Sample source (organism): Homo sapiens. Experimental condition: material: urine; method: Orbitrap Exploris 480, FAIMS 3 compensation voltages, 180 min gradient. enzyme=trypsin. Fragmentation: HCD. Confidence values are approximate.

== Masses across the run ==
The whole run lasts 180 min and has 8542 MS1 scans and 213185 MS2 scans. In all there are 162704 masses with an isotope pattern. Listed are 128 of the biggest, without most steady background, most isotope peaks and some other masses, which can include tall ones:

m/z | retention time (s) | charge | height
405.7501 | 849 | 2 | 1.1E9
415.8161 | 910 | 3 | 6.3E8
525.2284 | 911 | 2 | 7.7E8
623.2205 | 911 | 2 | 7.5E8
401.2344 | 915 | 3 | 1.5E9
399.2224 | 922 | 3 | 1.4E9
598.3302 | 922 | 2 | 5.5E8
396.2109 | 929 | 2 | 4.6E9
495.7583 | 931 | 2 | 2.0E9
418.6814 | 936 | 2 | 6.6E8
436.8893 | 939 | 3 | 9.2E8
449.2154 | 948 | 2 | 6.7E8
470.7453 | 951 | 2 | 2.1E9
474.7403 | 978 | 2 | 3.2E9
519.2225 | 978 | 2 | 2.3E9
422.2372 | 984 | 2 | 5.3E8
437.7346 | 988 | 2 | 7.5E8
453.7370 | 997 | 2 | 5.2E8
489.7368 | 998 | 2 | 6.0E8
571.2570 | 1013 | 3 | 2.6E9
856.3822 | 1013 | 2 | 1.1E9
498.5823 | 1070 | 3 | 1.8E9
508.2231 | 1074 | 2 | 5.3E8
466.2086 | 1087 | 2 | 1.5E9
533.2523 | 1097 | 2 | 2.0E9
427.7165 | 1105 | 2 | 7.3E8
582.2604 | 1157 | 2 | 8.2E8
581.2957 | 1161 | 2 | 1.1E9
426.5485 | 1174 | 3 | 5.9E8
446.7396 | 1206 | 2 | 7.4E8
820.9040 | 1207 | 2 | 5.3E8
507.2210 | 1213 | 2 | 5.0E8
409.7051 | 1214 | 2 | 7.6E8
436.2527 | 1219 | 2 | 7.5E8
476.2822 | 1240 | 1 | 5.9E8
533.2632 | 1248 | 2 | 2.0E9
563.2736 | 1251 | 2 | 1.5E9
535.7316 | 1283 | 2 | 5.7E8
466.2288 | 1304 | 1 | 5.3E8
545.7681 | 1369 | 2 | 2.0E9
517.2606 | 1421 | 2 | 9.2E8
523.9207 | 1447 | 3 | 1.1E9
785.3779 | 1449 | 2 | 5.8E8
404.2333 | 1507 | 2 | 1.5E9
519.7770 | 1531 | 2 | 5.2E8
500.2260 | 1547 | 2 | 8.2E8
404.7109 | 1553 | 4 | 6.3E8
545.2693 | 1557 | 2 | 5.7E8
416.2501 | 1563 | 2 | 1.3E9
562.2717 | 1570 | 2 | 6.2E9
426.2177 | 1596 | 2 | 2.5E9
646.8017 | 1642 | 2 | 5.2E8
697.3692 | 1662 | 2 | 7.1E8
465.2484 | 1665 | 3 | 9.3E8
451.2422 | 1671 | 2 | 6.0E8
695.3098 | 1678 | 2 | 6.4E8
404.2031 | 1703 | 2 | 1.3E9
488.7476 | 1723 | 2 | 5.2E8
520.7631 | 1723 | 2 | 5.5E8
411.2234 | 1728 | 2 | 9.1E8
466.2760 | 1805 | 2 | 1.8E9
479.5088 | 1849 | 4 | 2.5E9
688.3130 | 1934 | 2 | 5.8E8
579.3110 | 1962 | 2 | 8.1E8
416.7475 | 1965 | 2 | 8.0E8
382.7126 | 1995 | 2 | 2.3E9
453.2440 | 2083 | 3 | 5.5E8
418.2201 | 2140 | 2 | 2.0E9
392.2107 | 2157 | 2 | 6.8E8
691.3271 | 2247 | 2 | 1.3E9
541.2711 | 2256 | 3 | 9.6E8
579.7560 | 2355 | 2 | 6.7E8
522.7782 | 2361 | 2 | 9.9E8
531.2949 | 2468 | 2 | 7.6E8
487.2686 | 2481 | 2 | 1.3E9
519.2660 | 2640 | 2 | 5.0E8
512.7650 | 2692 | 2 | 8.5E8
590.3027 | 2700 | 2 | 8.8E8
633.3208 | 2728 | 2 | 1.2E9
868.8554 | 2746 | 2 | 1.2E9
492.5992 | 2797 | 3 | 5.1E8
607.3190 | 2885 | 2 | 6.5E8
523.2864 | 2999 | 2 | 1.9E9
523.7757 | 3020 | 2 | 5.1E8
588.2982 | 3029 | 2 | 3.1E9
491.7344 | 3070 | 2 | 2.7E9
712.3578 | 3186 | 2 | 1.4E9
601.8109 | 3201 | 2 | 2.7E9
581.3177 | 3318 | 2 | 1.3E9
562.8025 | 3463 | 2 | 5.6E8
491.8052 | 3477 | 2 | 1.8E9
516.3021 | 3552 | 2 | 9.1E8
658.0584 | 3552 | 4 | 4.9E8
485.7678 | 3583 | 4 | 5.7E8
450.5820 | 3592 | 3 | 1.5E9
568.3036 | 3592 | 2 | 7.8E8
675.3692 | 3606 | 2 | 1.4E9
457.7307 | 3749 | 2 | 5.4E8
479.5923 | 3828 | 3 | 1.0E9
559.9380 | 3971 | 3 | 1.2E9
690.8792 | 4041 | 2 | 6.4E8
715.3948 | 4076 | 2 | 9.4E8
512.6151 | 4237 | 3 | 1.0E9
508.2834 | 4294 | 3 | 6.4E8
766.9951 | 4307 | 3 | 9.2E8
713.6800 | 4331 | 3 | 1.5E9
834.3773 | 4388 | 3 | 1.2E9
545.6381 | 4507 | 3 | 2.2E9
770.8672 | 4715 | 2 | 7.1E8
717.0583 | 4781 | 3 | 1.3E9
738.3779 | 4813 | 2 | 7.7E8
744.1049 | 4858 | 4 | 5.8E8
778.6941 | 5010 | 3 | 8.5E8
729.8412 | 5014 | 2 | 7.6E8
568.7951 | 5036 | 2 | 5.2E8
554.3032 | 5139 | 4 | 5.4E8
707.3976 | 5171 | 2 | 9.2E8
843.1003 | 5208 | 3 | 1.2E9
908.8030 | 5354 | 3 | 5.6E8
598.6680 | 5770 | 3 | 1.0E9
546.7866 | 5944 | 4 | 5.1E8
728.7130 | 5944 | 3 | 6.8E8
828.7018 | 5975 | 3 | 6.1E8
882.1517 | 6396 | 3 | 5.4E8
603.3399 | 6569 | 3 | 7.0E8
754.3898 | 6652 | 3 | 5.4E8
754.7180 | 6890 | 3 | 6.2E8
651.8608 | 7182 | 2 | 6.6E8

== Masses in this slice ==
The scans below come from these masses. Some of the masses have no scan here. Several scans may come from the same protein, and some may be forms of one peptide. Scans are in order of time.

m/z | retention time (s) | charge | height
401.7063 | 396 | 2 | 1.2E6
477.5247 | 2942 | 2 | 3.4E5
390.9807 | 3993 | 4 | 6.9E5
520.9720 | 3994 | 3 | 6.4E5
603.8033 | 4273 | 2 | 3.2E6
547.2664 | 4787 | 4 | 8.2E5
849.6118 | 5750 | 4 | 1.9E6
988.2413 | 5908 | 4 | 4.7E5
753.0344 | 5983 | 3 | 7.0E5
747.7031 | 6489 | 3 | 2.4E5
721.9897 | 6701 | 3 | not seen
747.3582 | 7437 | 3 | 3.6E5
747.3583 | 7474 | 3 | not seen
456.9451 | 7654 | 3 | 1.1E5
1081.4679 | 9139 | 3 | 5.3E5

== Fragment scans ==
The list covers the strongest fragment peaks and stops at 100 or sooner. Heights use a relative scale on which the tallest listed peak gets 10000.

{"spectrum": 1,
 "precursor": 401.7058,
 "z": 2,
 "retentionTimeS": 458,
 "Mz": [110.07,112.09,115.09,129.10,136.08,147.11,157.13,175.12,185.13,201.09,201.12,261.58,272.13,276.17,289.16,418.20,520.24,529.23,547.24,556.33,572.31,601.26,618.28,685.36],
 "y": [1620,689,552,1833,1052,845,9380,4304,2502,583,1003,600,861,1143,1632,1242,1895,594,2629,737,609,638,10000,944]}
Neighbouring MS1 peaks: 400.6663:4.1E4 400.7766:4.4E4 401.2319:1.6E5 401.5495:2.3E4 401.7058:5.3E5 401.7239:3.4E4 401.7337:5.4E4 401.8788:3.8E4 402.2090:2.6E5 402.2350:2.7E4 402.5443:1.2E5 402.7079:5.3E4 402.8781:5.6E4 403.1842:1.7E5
Best candidate: ALAEENR [98%]
Protein: Alpha-1,6-mannosylglycoprotein 6-beta-N-acetylglucosaminyltransferase A (MGAT5, Q09328)
Fragment assignments: 112.09 = immonium R-NH3, 157.13 = a2, 175.12 = y1, 185.13 = b2, 201.09 = int. AE, 272.13 = y2-NH3, 289.16 = y2, 418.20 = y3, 529.23 = y4-H2O, 547.24 = y4, 601.26 = y5-NH3, 618.28 = y5

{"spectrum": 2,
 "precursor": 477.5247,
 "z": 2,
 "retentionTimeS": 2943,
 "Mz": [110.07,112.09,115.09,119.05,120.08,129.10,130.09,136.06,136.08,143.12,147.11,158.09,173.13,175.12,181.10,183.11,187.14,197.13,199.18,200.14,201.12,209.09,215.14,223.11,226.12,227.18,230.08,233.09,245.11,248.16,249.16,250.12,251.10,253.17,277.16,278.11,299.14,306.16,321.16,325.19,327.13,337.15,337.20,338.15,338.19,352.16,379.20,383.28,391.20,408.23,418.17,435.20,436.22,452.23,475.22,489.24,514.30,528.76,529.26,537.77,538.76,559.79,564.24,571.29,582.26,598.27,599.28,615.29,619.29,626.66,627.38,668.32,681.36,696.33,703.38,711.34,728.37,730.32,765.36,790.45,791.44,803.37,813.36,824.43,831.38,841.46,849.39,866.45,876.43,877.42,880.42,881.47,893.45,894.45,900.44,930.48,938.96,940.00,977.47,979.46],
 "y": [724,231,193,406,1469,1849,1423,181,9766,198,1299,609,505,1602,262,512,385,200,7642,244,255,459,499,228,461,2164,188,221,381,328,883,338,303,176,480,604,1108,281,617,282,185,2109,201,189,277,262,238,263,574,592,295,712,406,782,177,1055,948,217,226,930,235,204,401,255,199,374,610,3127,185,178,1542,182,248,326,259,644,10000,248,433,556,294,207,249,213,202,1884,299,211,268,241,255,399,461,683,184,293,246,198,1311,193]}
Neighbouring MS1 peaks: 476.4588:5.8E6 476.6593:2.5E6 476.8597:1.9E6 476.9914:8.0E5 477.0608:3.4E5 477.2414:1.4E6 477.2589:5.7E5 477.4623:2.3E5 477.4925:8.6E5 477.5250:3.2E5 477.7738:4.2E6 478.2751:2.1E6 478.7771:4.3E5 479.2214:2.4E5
Best candidate: not identified

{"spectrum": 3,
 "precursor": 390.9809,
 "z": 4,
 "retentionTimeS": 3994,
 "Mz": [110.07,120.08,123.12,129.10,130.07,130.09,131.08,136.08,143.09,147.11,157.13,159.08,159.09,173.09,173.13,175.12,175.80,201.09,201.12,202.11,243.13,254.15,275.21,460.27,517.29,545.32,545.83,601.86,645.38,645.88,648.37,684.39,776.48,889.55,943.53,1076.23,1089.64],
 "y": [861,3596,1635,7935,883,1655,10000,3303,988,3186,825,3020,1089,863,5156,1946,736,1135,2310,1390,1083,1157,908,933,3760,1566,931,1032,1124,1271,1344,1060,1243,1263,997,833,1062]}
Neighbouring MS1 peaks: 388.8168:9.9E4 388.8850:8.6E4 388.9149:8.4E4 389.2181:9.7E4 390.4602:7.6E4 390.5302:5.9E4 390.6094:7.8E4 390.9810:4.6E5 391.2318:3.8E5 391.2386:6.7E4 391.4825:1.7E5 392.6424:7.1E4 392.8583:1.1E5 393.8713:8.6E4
Best candidate: ISASLAELKEIMKK [99%]
Protein: Alpha-1,6-mannosylglycoprotein 6-beta-N-acetylglucosaminyltransferase A (MGAT5, Q09328)
Fragment assignments: 129.10 = y1-H2O, 130.09 = y1-NH3, 147.11 = y1, 173.13 = a2, 201.12 = b2, 254.15 = b3-H2O, 275.21 = y2, 545.32 = y9^2, 601.86 = y10^2, 645.38 = y11^2, 645.88 = y11^2 M+1, 648.37 = y5, 776.48 = y6, 889.55 = y7, 1089.64 = y9

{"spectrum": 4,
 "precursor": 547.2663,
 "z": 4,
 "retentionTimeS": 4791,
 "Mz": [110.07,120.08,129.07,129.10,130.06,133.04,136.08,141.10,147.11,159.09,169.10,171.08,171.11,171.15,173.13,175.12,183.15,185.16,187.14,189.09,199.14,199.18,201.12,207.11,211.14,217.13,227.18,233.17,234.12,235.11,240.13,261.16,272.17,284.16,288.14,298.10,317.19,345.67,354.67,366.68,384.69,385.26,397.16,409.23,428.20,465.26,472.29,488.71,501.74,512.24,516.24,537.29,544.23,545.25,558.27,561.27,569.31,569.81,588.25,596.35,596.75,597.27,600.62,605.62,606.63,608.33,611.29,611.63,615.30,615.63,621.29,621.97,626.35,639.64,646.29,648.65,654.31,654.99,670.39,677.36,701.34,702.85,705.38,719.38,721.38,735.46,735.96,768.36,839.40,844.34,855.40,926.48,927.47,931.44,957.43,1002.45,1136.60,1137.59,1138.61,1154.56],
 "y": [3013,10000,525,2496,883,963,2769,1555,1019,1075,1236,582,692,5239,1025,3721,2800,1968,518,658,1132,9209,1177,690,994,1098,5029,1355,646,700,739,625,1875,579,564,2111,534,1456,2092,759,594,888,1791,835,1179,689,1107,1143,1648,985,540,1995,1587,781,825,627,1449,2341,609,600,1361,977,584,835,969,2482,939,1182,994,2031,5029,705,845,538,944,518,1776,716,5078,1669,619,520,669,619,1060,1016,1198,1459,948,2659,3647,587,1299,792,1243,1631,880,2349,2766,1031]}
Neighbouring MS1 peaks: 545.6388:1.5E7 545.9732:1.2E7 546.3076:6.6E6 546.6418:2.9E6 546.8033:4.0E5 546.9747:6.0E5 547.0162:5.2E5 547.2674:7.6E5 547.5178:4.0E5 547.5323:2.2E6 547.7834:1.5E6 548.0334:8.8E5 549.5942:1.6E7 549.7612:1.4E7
Best candidate: HC(+57.02)VFQGDLLLFSC(+57.02)AGAHPR isolated at M+1 [99%]
Protein: Alpha-1,6-mannosylglycoprotein 6-beta-N-acetylglucosaminyltransferase A (MGAT5, Q09328)
Fragment assignments: 110.07 = immonium H, 120.08 = immonium F, 133.04 = immonium C(cam), 175.12 = y1, 272.17 = y2, 298.10 = b2, 384.69 = y7^2, 397.16 = b3, 409.23 = y3, 428.20 = y8^2, 501.74 = y9^2, 516.24 = a4, 537.29 = y5, 544.23 = b4, 558.27 = y10^2, 608.33 = y6, 768.36 = y7, 844.34 = b7, 855.40 = y8, 957.43 = b8, 1002.45 = y9

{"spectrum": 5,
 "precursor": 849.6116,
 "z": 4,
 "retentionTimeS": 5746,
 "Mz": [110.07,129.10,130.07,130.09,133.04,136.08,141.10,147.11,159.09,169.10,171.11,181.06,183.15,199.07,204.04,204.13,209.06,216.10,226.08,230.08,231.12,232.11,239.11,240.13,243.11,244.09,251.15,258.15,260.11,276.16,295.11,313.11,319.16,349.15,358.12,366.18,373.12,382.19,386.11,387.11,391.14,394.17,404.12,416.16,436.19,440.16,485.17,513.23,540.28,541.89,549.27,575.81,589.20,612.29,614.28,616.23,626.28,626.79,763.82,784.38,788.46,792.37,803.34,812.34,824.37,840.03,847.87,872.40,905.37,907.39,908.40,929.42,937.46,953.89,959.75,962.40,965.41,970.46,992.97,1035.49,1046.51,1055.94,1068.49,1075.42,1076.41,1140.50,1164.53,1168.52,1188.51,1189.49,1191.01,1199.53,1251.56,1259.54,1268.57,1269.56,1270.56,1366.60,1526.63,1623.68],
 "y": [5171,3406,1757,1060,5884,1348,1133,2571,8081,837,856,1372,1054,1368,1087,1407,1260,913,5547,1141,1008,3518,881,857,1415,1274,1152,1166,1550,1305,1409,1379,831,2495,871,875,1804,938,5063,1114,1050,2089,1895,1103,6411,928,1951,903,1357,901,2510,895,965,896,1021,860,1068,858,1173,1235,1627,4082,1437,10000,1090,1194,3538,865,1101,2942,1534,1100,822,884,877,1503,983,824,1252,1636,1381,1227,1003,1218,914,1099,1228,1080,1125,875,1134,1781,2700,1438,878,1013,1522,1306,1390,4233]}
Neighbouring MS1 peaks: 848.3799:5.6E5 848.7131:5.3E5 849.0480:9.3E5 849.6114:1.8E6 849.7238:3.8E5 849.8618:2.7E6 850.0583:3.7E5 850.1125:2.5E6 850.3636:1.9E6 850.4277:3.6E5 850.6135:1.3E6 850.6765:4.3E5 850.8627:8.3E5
Best candidate: ENC(+57.02)VMMLHTGLWNDAPC(+57.02)DSEKDGWIC(+57.02)EK [99%]
Protein: C-type lectin domain family 4 member G (CLEC4G, Q6UXB4)
Fragment assignments: 110.07 = immonium H, 129.10 = y1-H2O, 130.09 = y1-NH3, 133.04 = immonium C(cam), 141.10 = int. AP-CO, 147.11 = y1, 159.09 = immonium W, 169.10 = int. AP, 171.11 = int. GL, 216.10 = a2, 226.08 = b2-H2O, 230.08 = int. ND, 231.12 = int. VM, 232.11 = int. C(+57.02)V-CO, 239.11 = int. HT, 244.09 = b2, 251.15 = int. LH, 258.15 = y2-H2O, 260.11 = int. C(+57.02)V, 276.16 = y2, 373.12 = int. PC(+57.02)D, 382.19 = int. MLH, 386.11 = b3-H2O, 391.14 = int. C(+57.02)VM, 404.12 = b3, 416.16 = int. WND, 436.19 = y3, 485.17 = b4-H2O, 513.23 = int. MMLH, 541.89 = y13^3, 549.27 = y4, 589.20 = int. PC(+57.02)DSE, 616.23 = b5-H2O, 626.28 = y10^2, 763.82 = y12^2, 792.37 = y6, 803.34 = y13-H2O^2, 812.34 = y13^2, 840.03 = y21^3, 847.87 = y14^2, 905.37 = y15^2, 907.39 = y7, 953.89 = y16-NH3^2, 962.40 = y16^2, 1035.49 = y8, 1140.50 = y19^2, 1164.53 = y9, 1191.01 = y20^2, 1251.56 = y10, 1259.54 = y21^2, 1268.57 = b11-H2O, 1269.56 = b11-NH3, 1270.56 = b11-NH3 M+1, 1366.60 = y11, 1526.63 = y12, 1623.68 = y13

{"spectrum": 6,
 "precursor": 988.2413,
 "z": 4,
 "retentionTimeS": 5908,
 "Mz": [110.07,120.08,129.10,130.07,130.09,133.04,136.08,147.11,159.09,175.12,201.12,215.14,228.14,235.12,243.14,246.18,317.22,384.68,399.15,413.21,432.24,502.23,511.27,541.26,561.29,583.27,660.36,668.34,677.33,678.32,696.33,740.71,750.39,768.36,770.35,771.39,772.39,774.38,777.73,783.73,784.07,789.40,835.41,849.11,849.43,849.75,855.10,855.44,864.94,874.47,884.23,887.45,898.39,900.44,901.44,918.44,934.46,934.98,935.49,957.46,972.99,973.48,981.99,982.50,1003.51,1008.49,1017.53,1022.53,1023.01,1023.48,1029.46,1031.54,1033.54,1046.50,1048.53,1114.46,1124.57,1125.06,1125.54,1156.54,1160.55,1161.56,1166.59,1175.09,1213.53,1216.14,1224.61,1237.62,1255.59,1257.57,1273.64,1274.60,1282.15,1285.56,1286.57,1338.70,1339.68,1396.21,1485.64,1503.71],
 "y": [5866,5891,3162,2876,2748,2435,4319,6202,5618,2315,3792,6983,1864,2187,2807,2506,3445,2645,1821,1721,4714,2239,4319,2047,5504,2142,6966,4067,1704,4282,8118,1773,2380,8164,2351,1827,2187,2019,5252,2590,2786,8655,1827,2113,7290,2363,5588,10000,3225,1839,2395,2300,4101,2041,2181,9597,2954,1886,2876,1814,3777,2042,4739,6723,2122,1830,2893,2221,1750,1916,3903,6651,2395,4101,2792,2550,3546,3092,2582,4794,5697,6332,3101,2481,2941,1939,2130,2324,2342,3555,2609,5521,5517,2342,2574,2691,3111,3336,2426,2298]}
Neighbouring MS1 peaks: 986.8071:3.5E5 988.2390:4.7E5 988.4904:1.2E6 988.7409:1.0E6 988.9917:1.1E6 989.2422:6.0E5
Best candidate: ELTSQHPYAEVFIGRPHVWTVDLNNQEEVEDAVK [99%]
Protein: Alpha-1,6-mannosylglycoprotein 6-beta-N-acetylglucosaminyltransferase A (MGAT5, Q09328)
Fragment assignments: 110.07 = immonium H, 120.08 = immonium F, 129.10 = y1-H2O, 130.09 = y1-NH3, 136.08 = immonium Y, 147.11 = y1, 159.09 = immonium W, 201.12 = int. TV, 215.14 = a2, 228.14 = int. LN, 235.12 = int. HP, 243.14 = b2, 246.18 = y2, 317.22 = y3, 413.21 = b4-H2O, 432.24 = y4, 502.23 = int. WTVD, 541.26 = b5-H2O, 561.29 = y5, 660.36 = y6, 668.34 = a6, 678.32 = b6-H2O, 696.33 = b6, 771.39 = y7-H2O, 772.39 = y7-NH3, 783.73 = b20^3, 789.40 = y7, 855.10 = b22^3, 855.44 = b22^3 M+1, 864.94 = b15^2, 900.44 = y8-H2O, 901.44 = y8-H2O M+1, 918.44 = y8, 972.99 = b17-H2O^2, 973.48 = b17-NH3^2, 981.99 = b17^2, 982.50 = b17^2 M+1, 1022.53 = b18-H2O^2, 1023.01 = b18-NH3^2, 1029.46 = y9-NH3, 1031.54 = b18^2, 1046.50 = y9, 1124.57 = b19^2, 1156.54 = b10, 1160.55 = y10, 1161.56 = y10 M+1, 1166.59 = b20-NH3^2, 1175.09 = b20^2, 1224.61 = b21^2, 1255.59 = b11, 1257.57 = y11-NH3, 1273.64 = b22-NH3^2, 1274.60 = y11, 1282.15 = b22^2, 1338.70 = b23^2, 1339.68 = y23-NH3^2

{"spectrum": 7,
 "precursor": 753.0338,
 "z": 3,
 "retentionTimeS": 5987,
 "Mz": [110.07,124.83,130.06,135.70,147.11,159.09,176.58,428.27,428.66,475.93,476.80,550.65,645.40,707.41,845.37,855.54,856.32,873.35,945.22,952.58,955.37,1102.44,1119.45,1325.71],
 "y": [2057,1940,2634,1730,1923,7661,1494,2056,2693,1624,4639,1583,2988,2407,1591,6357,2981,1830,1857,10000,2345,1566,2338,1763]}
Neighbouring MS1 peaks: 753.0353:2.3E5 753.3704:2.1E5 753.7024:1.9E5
Best candidate: QDFC(+57.02)HGQVM(+15.99)WPPLSALQVK [90%]
Protein: Alpha-1,6-mannosylglycoprotein 6-beta-N-acetylglucosaminyltransferase A (MGAT5, Q09328)
Fragment assignments: 110.07 = immonium H, 147.11 = y1, 159.09 = immonium W, 428.27 = y8^2, 428.66 = b7-NH3^2, 476.80 = y9^2, 645.40 = y6, 855.54 = y8, 856.32 = b7-NH3, 873.35 = b7, 952.58 = y9, 955.37 = b8-NH3, 1119.45 = b9

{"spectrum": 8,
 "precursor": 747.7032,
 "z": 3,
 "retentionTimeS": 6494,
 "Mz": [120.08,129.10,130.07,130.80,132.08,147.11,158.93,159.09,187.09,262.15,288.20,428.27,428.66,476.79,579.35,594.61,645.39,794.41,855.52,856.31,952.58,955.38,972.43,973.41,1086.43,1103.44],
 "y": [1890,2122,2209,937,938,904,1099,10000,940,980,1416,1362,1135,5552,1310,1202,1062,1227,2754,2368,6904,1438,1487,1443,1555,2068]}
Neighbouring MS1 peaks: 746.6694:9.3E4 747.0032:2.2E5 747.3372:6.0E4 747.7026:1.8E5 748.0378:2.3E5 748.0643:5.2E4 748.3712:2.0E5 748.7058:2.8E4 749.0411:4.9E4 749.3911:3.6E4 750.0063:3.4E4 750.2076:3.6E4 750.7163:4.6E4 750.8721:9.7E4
Against scan 7, this peptide measures about 15.99 Da lighter. Shared peaks include scan 7's y1, y6, y8, y8^2, y9 and y9^2. Shifted by that mass: that scan's b9 to 1103.44.
Best candidate: QDFC(+57.02)HGQVMWPPLSALQVK [90%]
Protein: Alpha-1,6-mannosylglycoprotein 6-beta-N-acetylglucosaminyltransferase A (MGAT5, Q09328)
Fragment assignments: 120.08 = immonium F, 129.10 = y1-H2O, 147.11 = y1, 159.09 = immonium W, 428.27 = y8^2, 428.66 = b7-NH3^2, 476.79 = y9^2, 579.35 = int. PPLSAL, 645.39 = y6, 855.52 = y8, 856.31 = b7-NH3, 952.58 = y9, 955.38 = b8-NH3, 1086.43 = b9-NH3, 1103.44 = b9

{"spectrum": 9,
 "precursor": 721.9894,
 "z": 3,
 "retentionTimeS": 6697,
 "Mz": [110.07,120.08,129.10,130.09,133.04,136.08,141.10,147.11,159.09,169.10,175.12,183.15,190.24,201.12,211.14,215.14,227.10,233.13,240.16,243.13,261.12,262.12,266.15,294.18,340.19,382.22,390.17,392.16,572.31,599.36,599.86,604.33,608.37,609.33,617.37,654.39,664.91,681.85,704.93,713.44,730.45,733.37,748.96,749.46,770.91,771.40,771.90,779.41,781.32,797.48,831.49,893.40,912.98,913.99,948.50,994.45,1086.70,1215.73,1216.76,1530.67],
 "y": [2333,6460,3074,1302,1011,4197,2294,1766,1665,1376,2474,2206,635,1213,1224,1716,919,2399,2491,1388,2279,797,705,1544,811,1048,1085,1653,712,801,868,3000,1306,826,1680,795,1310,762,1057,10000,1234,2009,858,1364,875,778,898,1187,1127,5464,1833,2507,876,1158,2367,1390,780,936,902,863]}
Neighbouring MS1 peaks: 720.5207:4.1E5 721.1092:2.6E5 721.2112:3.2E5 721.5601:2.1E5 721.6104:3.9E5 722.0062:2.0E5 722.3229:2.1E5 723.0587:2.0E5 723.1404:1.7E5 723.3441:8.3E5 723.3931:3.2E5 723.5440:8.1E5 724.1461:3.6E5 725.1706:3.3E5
Best candidate: IEPYMPYEFTC(+57.02)EGMLQR [99%]
Protein: Alpha-1,6-mannosylglycoprotein 6-beta-N-acetylglucosaminyltransferase A (MGAT5, Q09328)
Fragment assignments: 120.08 = immonium F, 133.04 = immonium C(cam), 136.08 = immonium Y, 175.12 = y1, 215.14 = a2, 243.13 = b2, 340.19 = b3, 392.16 = int. PYM, 604.33 = y5, 733.37 = y6, 781.32 = int. PYMPYE, 893.40 = y7, 994.45 = y8, 1530.67 = y12

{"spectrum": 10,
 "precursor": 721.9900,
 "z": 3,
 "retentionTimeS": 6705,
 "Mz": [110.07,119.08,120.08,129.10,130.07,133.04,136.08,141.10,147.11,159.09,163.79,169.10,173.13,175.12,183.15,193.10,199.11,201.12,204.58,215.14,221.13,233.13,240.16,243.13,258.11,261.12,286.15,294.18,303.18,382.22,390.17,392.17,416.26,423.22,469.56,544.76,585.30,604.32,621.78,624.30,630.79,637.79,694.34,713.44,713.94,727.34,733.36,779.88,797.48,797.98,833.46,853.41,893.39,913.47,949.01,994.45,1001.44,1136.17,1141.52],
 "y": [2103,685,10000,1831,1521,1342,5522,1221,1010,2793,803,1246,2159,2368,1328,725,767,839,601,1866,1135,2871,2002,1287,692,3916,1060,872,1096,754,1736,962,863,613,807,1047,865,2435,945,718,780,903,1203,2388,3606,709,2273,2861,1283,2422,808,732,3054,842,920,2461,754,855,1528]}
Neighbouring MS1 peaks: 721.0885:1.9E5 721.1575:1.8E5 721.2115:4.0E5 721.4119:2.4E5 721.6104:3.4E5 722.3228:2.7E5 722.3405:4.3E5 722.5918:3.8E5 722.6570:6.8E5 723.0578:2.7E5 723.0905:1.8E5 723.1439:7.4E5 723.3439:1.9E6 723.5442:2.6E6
The same precursor as scan 9 and at about the same time. The peaks in common include that scan's b2, y1, y5, y6, y7 and y8.
Best candidate: IEPYMPYEFTC(+57.02)EGMLQR [99%]
Protein: Alpha-1,6-mannosylglycoprotein 6-beta-N-acetylglucosaminyltransferase A (MGAT5, Q09328)
Fragment assignments: 120.08 = immonium F, 133.04 = immonium C(cam), 136.08 = immonium Y, 175.12 = y1, 215.14 = a2, 243.13 = b2, 286.15 = y2-NH3, 303.18 = y2, 390.17 = int. EPY, 416.26 = y3, 604.32 = y5, 733.36 = y6, 893.39 = y7, 994.45 = y8, 1141.52 = y9

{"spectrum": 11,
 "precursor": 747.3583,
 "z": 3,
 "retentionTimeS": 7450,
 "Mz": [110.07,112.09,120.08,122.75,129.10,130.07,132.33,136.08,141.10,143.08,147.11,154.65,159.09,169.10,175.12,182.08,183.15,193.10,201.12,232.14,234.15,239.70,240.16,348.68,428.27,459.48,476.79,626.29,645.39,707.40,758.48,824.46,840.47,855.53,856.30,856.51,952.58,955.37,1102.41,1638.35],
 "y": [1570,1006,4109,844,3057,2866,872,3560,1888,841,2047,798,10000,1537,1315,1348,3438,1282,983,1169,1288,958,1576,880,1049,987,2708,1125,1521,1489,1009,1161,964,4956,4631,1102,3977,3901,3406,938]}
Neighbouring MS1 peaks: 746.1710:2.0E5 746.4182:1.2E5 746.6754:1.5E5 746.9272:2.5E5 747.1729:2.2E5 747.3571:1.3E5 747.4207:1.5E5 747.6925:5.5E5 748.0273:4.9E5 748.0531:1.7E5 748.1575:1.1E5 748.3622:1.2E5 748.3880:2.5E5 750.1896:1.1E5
Against scan 7, the neutral mass is about 17.03 Da lighter. The peaks in common include that scan's y1, y6, y8, y8^2, y9 and y9^2. Moved by the same mass: scan 7's b7 to 856.30, b9 to 1102.41.
Best candidate: (-17.03)-QDFC(+57.02)HGQVM(+15.99)WPPLSALQVK [90%]
Protein: Alpha-1,6-mannosylglycoprotein 6-beta-N-acetylglucosaminyltransferase A (MGAT5, Q09328)
Fragment assignments: 110.07 = immonium H, 120.08 = immonium F, 129.10 = y1-H2O, 147.11 = y1, 159.09 = immonium W, 201.12 = int. LS, 428.27 = y8^2, 476.79 = y9^2, 645.39 = y6, 758.48 = y7, 855.53 = y8, 856.30 = b7, 952.58 = y9, 955.37 = b8, 1102.41 = b9

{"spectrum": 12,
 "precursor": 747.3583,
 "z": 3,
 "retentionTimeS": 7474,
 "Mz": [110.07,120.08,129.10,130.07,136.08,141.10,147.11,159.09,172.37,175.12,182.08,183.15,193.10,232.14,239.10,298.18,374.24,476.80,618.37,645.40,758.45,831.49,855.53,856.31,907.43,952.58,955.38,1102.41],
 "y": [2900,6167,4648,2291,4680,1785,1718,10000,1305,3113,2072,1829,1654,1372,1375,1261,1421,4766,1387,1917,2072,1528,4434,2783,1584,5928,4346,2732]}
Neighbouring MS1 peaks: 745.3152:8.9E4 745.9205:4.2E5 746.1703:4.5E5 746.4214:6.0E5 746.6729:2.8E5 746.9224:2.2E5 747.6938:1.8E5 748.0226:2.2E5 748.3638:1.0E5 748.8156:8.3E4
The same precursor as scan 11 and at about the same time. The peaks in common include scan 11's b7, b8, b9, y1, y6, y8, y9 and y9^2.
Best candidate: (-17.03)-QDFC(+57.02)HGQVM(+15.99)WPPLSALQVK [90%]
Protein: Alpha-1,6-mannosylglycoprotein 6-beta-N-acetylglucosaminyltransferase A (MGAT5, Q09328)
Fragment assignments: 110.07 = immonium H, 120.08 = immonium F, 129.10 = y1-H2O, 147.11 = y1, 159.09 = immonium W, 298.18 = int. PLS, 374.24 = y3, 476.80 = y9^2, 645.40 = y6, 855.53 = y8, 856.31 = b7, 952.58 = y9, 955.38 = b8, 1102.41 = b9

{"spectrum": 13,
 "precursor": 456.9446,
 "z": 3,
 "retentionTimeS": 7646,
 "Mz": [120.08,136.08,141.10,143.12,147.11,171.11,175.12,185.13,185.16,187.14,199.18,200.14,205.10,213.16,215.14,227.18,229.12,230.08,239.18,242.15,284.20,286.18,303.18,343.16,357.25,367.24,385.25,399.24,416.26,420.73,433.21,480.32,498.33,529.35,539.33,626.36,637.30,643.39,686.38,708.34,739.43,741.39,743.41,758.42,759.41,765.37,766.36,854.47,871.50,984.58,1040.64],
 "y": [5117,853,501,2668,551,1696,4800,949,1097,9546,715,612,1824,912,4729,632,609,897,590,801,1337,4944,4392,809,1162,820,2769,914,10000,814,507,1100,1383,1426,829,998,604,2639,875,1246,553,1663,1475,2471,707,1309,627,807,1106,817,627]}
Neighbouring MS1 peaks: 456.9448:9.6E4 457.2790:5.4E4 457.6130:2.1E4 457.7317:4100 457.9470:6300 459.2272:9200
Best candidate: TLAVLLDNILQR [99%]
Protein: Alpha-1,6-mannosylglycoprotein 6-beta-N-acetylglucosaminyltransferase A (MGAT5, Q09328)
Fragment assignments: 143.12 = int. AV-CO, 171.11 = int. AV, 175.12 = y1, 185.13 = int. LA, 185.16 = int. VL-CO, 187.14 = a2, 199.18 = int. LL-CO, 213.16 = int. VL, 215.14 = b2, 227.18 = int. LL, 229.12 = int. LD, 230.08 = int. DN, 284.20 = int. LAV, 286.18 = b3, 303.18 = y2, 343.16 = int. LDN, 357.25 = a4, 367.24 = b4-H2O, 385.25 = b4, 399.24 = y3-NH3, 416.26 = y3, 480.32 = b5-H2O, 498.33 = b5, 529.35 = y4, 626.36 = y5-NH3, 643.39 = y5, 741.39 = y6-NH3, 758.42 = y6, 854.47 = y7-NH3, 871.50 = y7, 984.58 = y8

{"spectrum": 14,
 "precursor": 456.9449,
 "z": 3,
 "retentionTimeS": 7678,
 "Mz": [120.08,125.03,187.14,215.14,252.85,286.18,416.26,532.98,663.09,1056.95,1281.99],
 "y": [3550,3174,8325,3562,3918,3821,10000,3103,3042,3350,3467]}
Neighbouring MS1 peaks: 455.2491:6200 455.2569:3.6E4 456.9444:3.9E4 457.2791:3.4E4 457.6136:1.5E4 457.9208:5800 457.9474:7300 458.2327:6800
Same precursor as scan 13. The peaks in common include that scan's b2, b3 and y3.
Best candidate: TLAVLLDNILQR [90%]
Protein: Alpha-1,6-mannosylglycoprotein 6-beta-N-acetylglucosaminyltransferase A (MGAT5, Q09328)
Fragment assignments: 187.14 = a2, 215.14 = b2, 286.18 = b3, 416.26 = y3

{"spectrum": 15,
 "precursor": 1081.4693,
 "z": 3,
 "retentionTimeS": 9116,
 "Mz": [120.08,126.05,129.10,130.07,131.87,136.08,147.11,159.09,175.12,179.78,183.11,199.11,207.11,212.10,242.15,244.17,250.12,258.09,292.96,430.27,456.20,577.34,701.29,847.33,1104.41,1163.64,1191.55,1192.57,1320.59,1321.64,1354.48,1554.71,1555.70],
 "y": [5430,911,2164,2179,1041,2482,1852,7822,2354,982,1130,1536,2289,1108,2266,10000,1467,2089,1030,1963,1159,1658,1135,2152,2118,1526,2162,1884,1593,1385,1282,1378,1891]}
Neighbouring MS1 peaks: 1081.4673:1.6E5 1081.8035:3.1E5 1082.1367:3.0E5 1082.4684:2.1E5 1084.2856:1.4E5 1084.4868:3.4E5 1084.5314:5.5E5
Best candidate: LQNN(+0.98)SC(+57.02)EPC(+57.02)PTSWLSFEGSC(+57.02)YFFSVPK [45%]; LQN(+0.98)NSC(+57.02)EPC(+57.02)PTSWLSFEGSC(+57.02)YFFSVPK [45%]
Protein: C-type lectin domain family 4 member G (CLEC4G, Q6UXB4)
Fragment assignments, assuming the first: 120.08 = immonium F, 129.10 = y1-H2O, 136.08 = immonium Y, 147.11 = y1, 159.09 = immonium W, 199.11 = int. PT, 242.15 = b2, 244.17 = y2, 258.09 = int. PC(+57.02), 430.27 = y4, 847.33 = b7, 1104.41 = b9, 1191.55 = y10, 1320.59 = y11

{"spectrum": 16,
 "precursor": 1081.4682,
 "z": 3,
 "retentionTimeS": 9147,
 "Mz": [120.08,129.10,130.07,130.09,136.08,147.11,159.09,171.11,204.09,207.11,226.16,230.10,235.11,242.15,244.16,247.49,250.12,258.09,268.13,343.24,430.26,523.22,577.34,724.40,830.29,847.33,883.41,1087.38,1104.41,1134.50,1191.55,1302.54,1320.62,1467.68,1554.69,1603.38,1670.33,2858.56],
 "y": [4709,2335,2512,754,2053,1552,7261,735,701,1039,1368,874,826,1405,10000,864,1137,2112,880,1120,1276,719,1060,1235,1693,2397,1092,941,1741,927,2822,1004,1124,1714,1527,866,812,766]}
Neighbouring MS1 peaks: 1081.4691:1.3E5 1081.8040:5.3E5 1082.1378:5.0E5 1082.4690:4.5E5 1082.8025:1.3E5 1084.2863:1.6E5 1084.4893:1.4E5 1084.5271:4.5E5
Best candidate: LQNN(+0.98)SC(+57.02)EPC(+57.02)PTSWLSFEGSC(+57.02)YFFSVPK [45%]; LQN(+0.98)NSC(+57.02)EPC(+57.02)PTSWLSFEGSC(+57.02)YFFSVPK [45%]
Protein: C-type lectin domain family 4 member G (CLEC4G, Q6UXB4)
Fragment assignments, assuming the first: 120.08 = immonium F, 129.10 = y1-H2O, 130.09 = y1-NH3, 136.08 = immonium Y, 147.11 = y1, 159.09 = immonium W, 207.11 = int. SF-CO, 226.16 = y2-H2O, 230.10 = int. PC(+57.02)-CO, 235.11 = int. SF, 242.15 = b2, 244.16 = y2, 258.09 = int. PC(+57.02), 343.24 = y3, 430.26 = y4, 577.34 = y5, 724.40 = y6, 830.29 = b7-NH3, 847.33 = b7, 1087.38 = b9-NH3, 1104.41 = b9, 1191.55 = y10, 1320.62 = y11, 1467.68 = y12, 1554.69 = y13

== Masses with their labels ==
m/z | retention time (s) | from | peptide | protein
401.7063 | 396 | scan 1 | ALAEENR | MGAT5
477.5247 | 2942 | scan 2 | unassigned | -
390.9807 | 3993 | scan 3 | ISASLAELKEIMKK | MGAT5
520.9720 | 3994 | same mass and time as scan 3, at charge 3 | ISASLAELKEIMKK | MGAT5
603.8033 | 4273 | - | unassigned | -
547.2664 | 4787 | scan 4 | HC(+57.02)VFQGDLLLFSC(+57.02)AGAHPR isolated at M+1 | MGAT5
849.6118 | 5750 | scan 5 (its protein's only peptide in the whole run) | ENC(+57.02)VMMLHTGLWNDAPC(+57.02)DSEKDGWIC(+57.02)EK | CLEC4G (rests on one peptide)
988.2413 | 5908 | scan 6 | ELTSQHPYAEVFIGRPHVWTVDLNNQEEVEDAVK | MGAT5
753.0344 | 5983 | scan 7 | QDFC(+57.02)HGQVM(+15.99)WPPLSALQVK | MGAT5
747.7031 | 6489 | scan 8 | QDFC(+57.02)HGQVMWPPLSALQVK | MGAT5
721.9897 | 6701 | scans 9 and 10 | IEPYMPYEFTC(+57.02)EGMLQR | MGAT5
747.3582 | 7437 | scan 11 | (-17.03)-QDFC(+57.02)HGQVM(+15.99)WPPLSALQVK | MGAT5
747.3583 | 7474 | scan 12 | (-17.03)-QDFC(+57.02)HGQVM(+15.99)WPPLSALQVK | MGAT5
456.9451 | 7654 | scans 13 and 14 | TLAVLLDNILQR | MGAT5
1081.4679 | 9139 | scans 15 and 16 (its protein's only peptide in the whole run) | LQNN(+0.98)SC(+57.02)EPC(+57.02)PTSWLSFEGSC(+57.02)YFFSVPK (uncertain) | CLEC4G (rests on one peptide)

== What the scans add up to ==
- Scans 1, 3, 4, 6, 7, 8, 9, 10, 11, 12, 13 and 14: 7 peptides of Alpha-1,6-mannosylglycoprotein 6-beta-N-acetylglucosaminyltransferase A (MGAT5, Q09328). These scans cover residues 60-66, 85-96, 317-330, 559-592, 599-615, 623-641 and 701-719 of its 741 residues.
- Scans 5, 15 and 16: 2 peptides of C-type lectin domain family 4 member G (CLEC4G, Q6UXB4). These scans cover residues 157-183 and 262-289 of its 293 residues.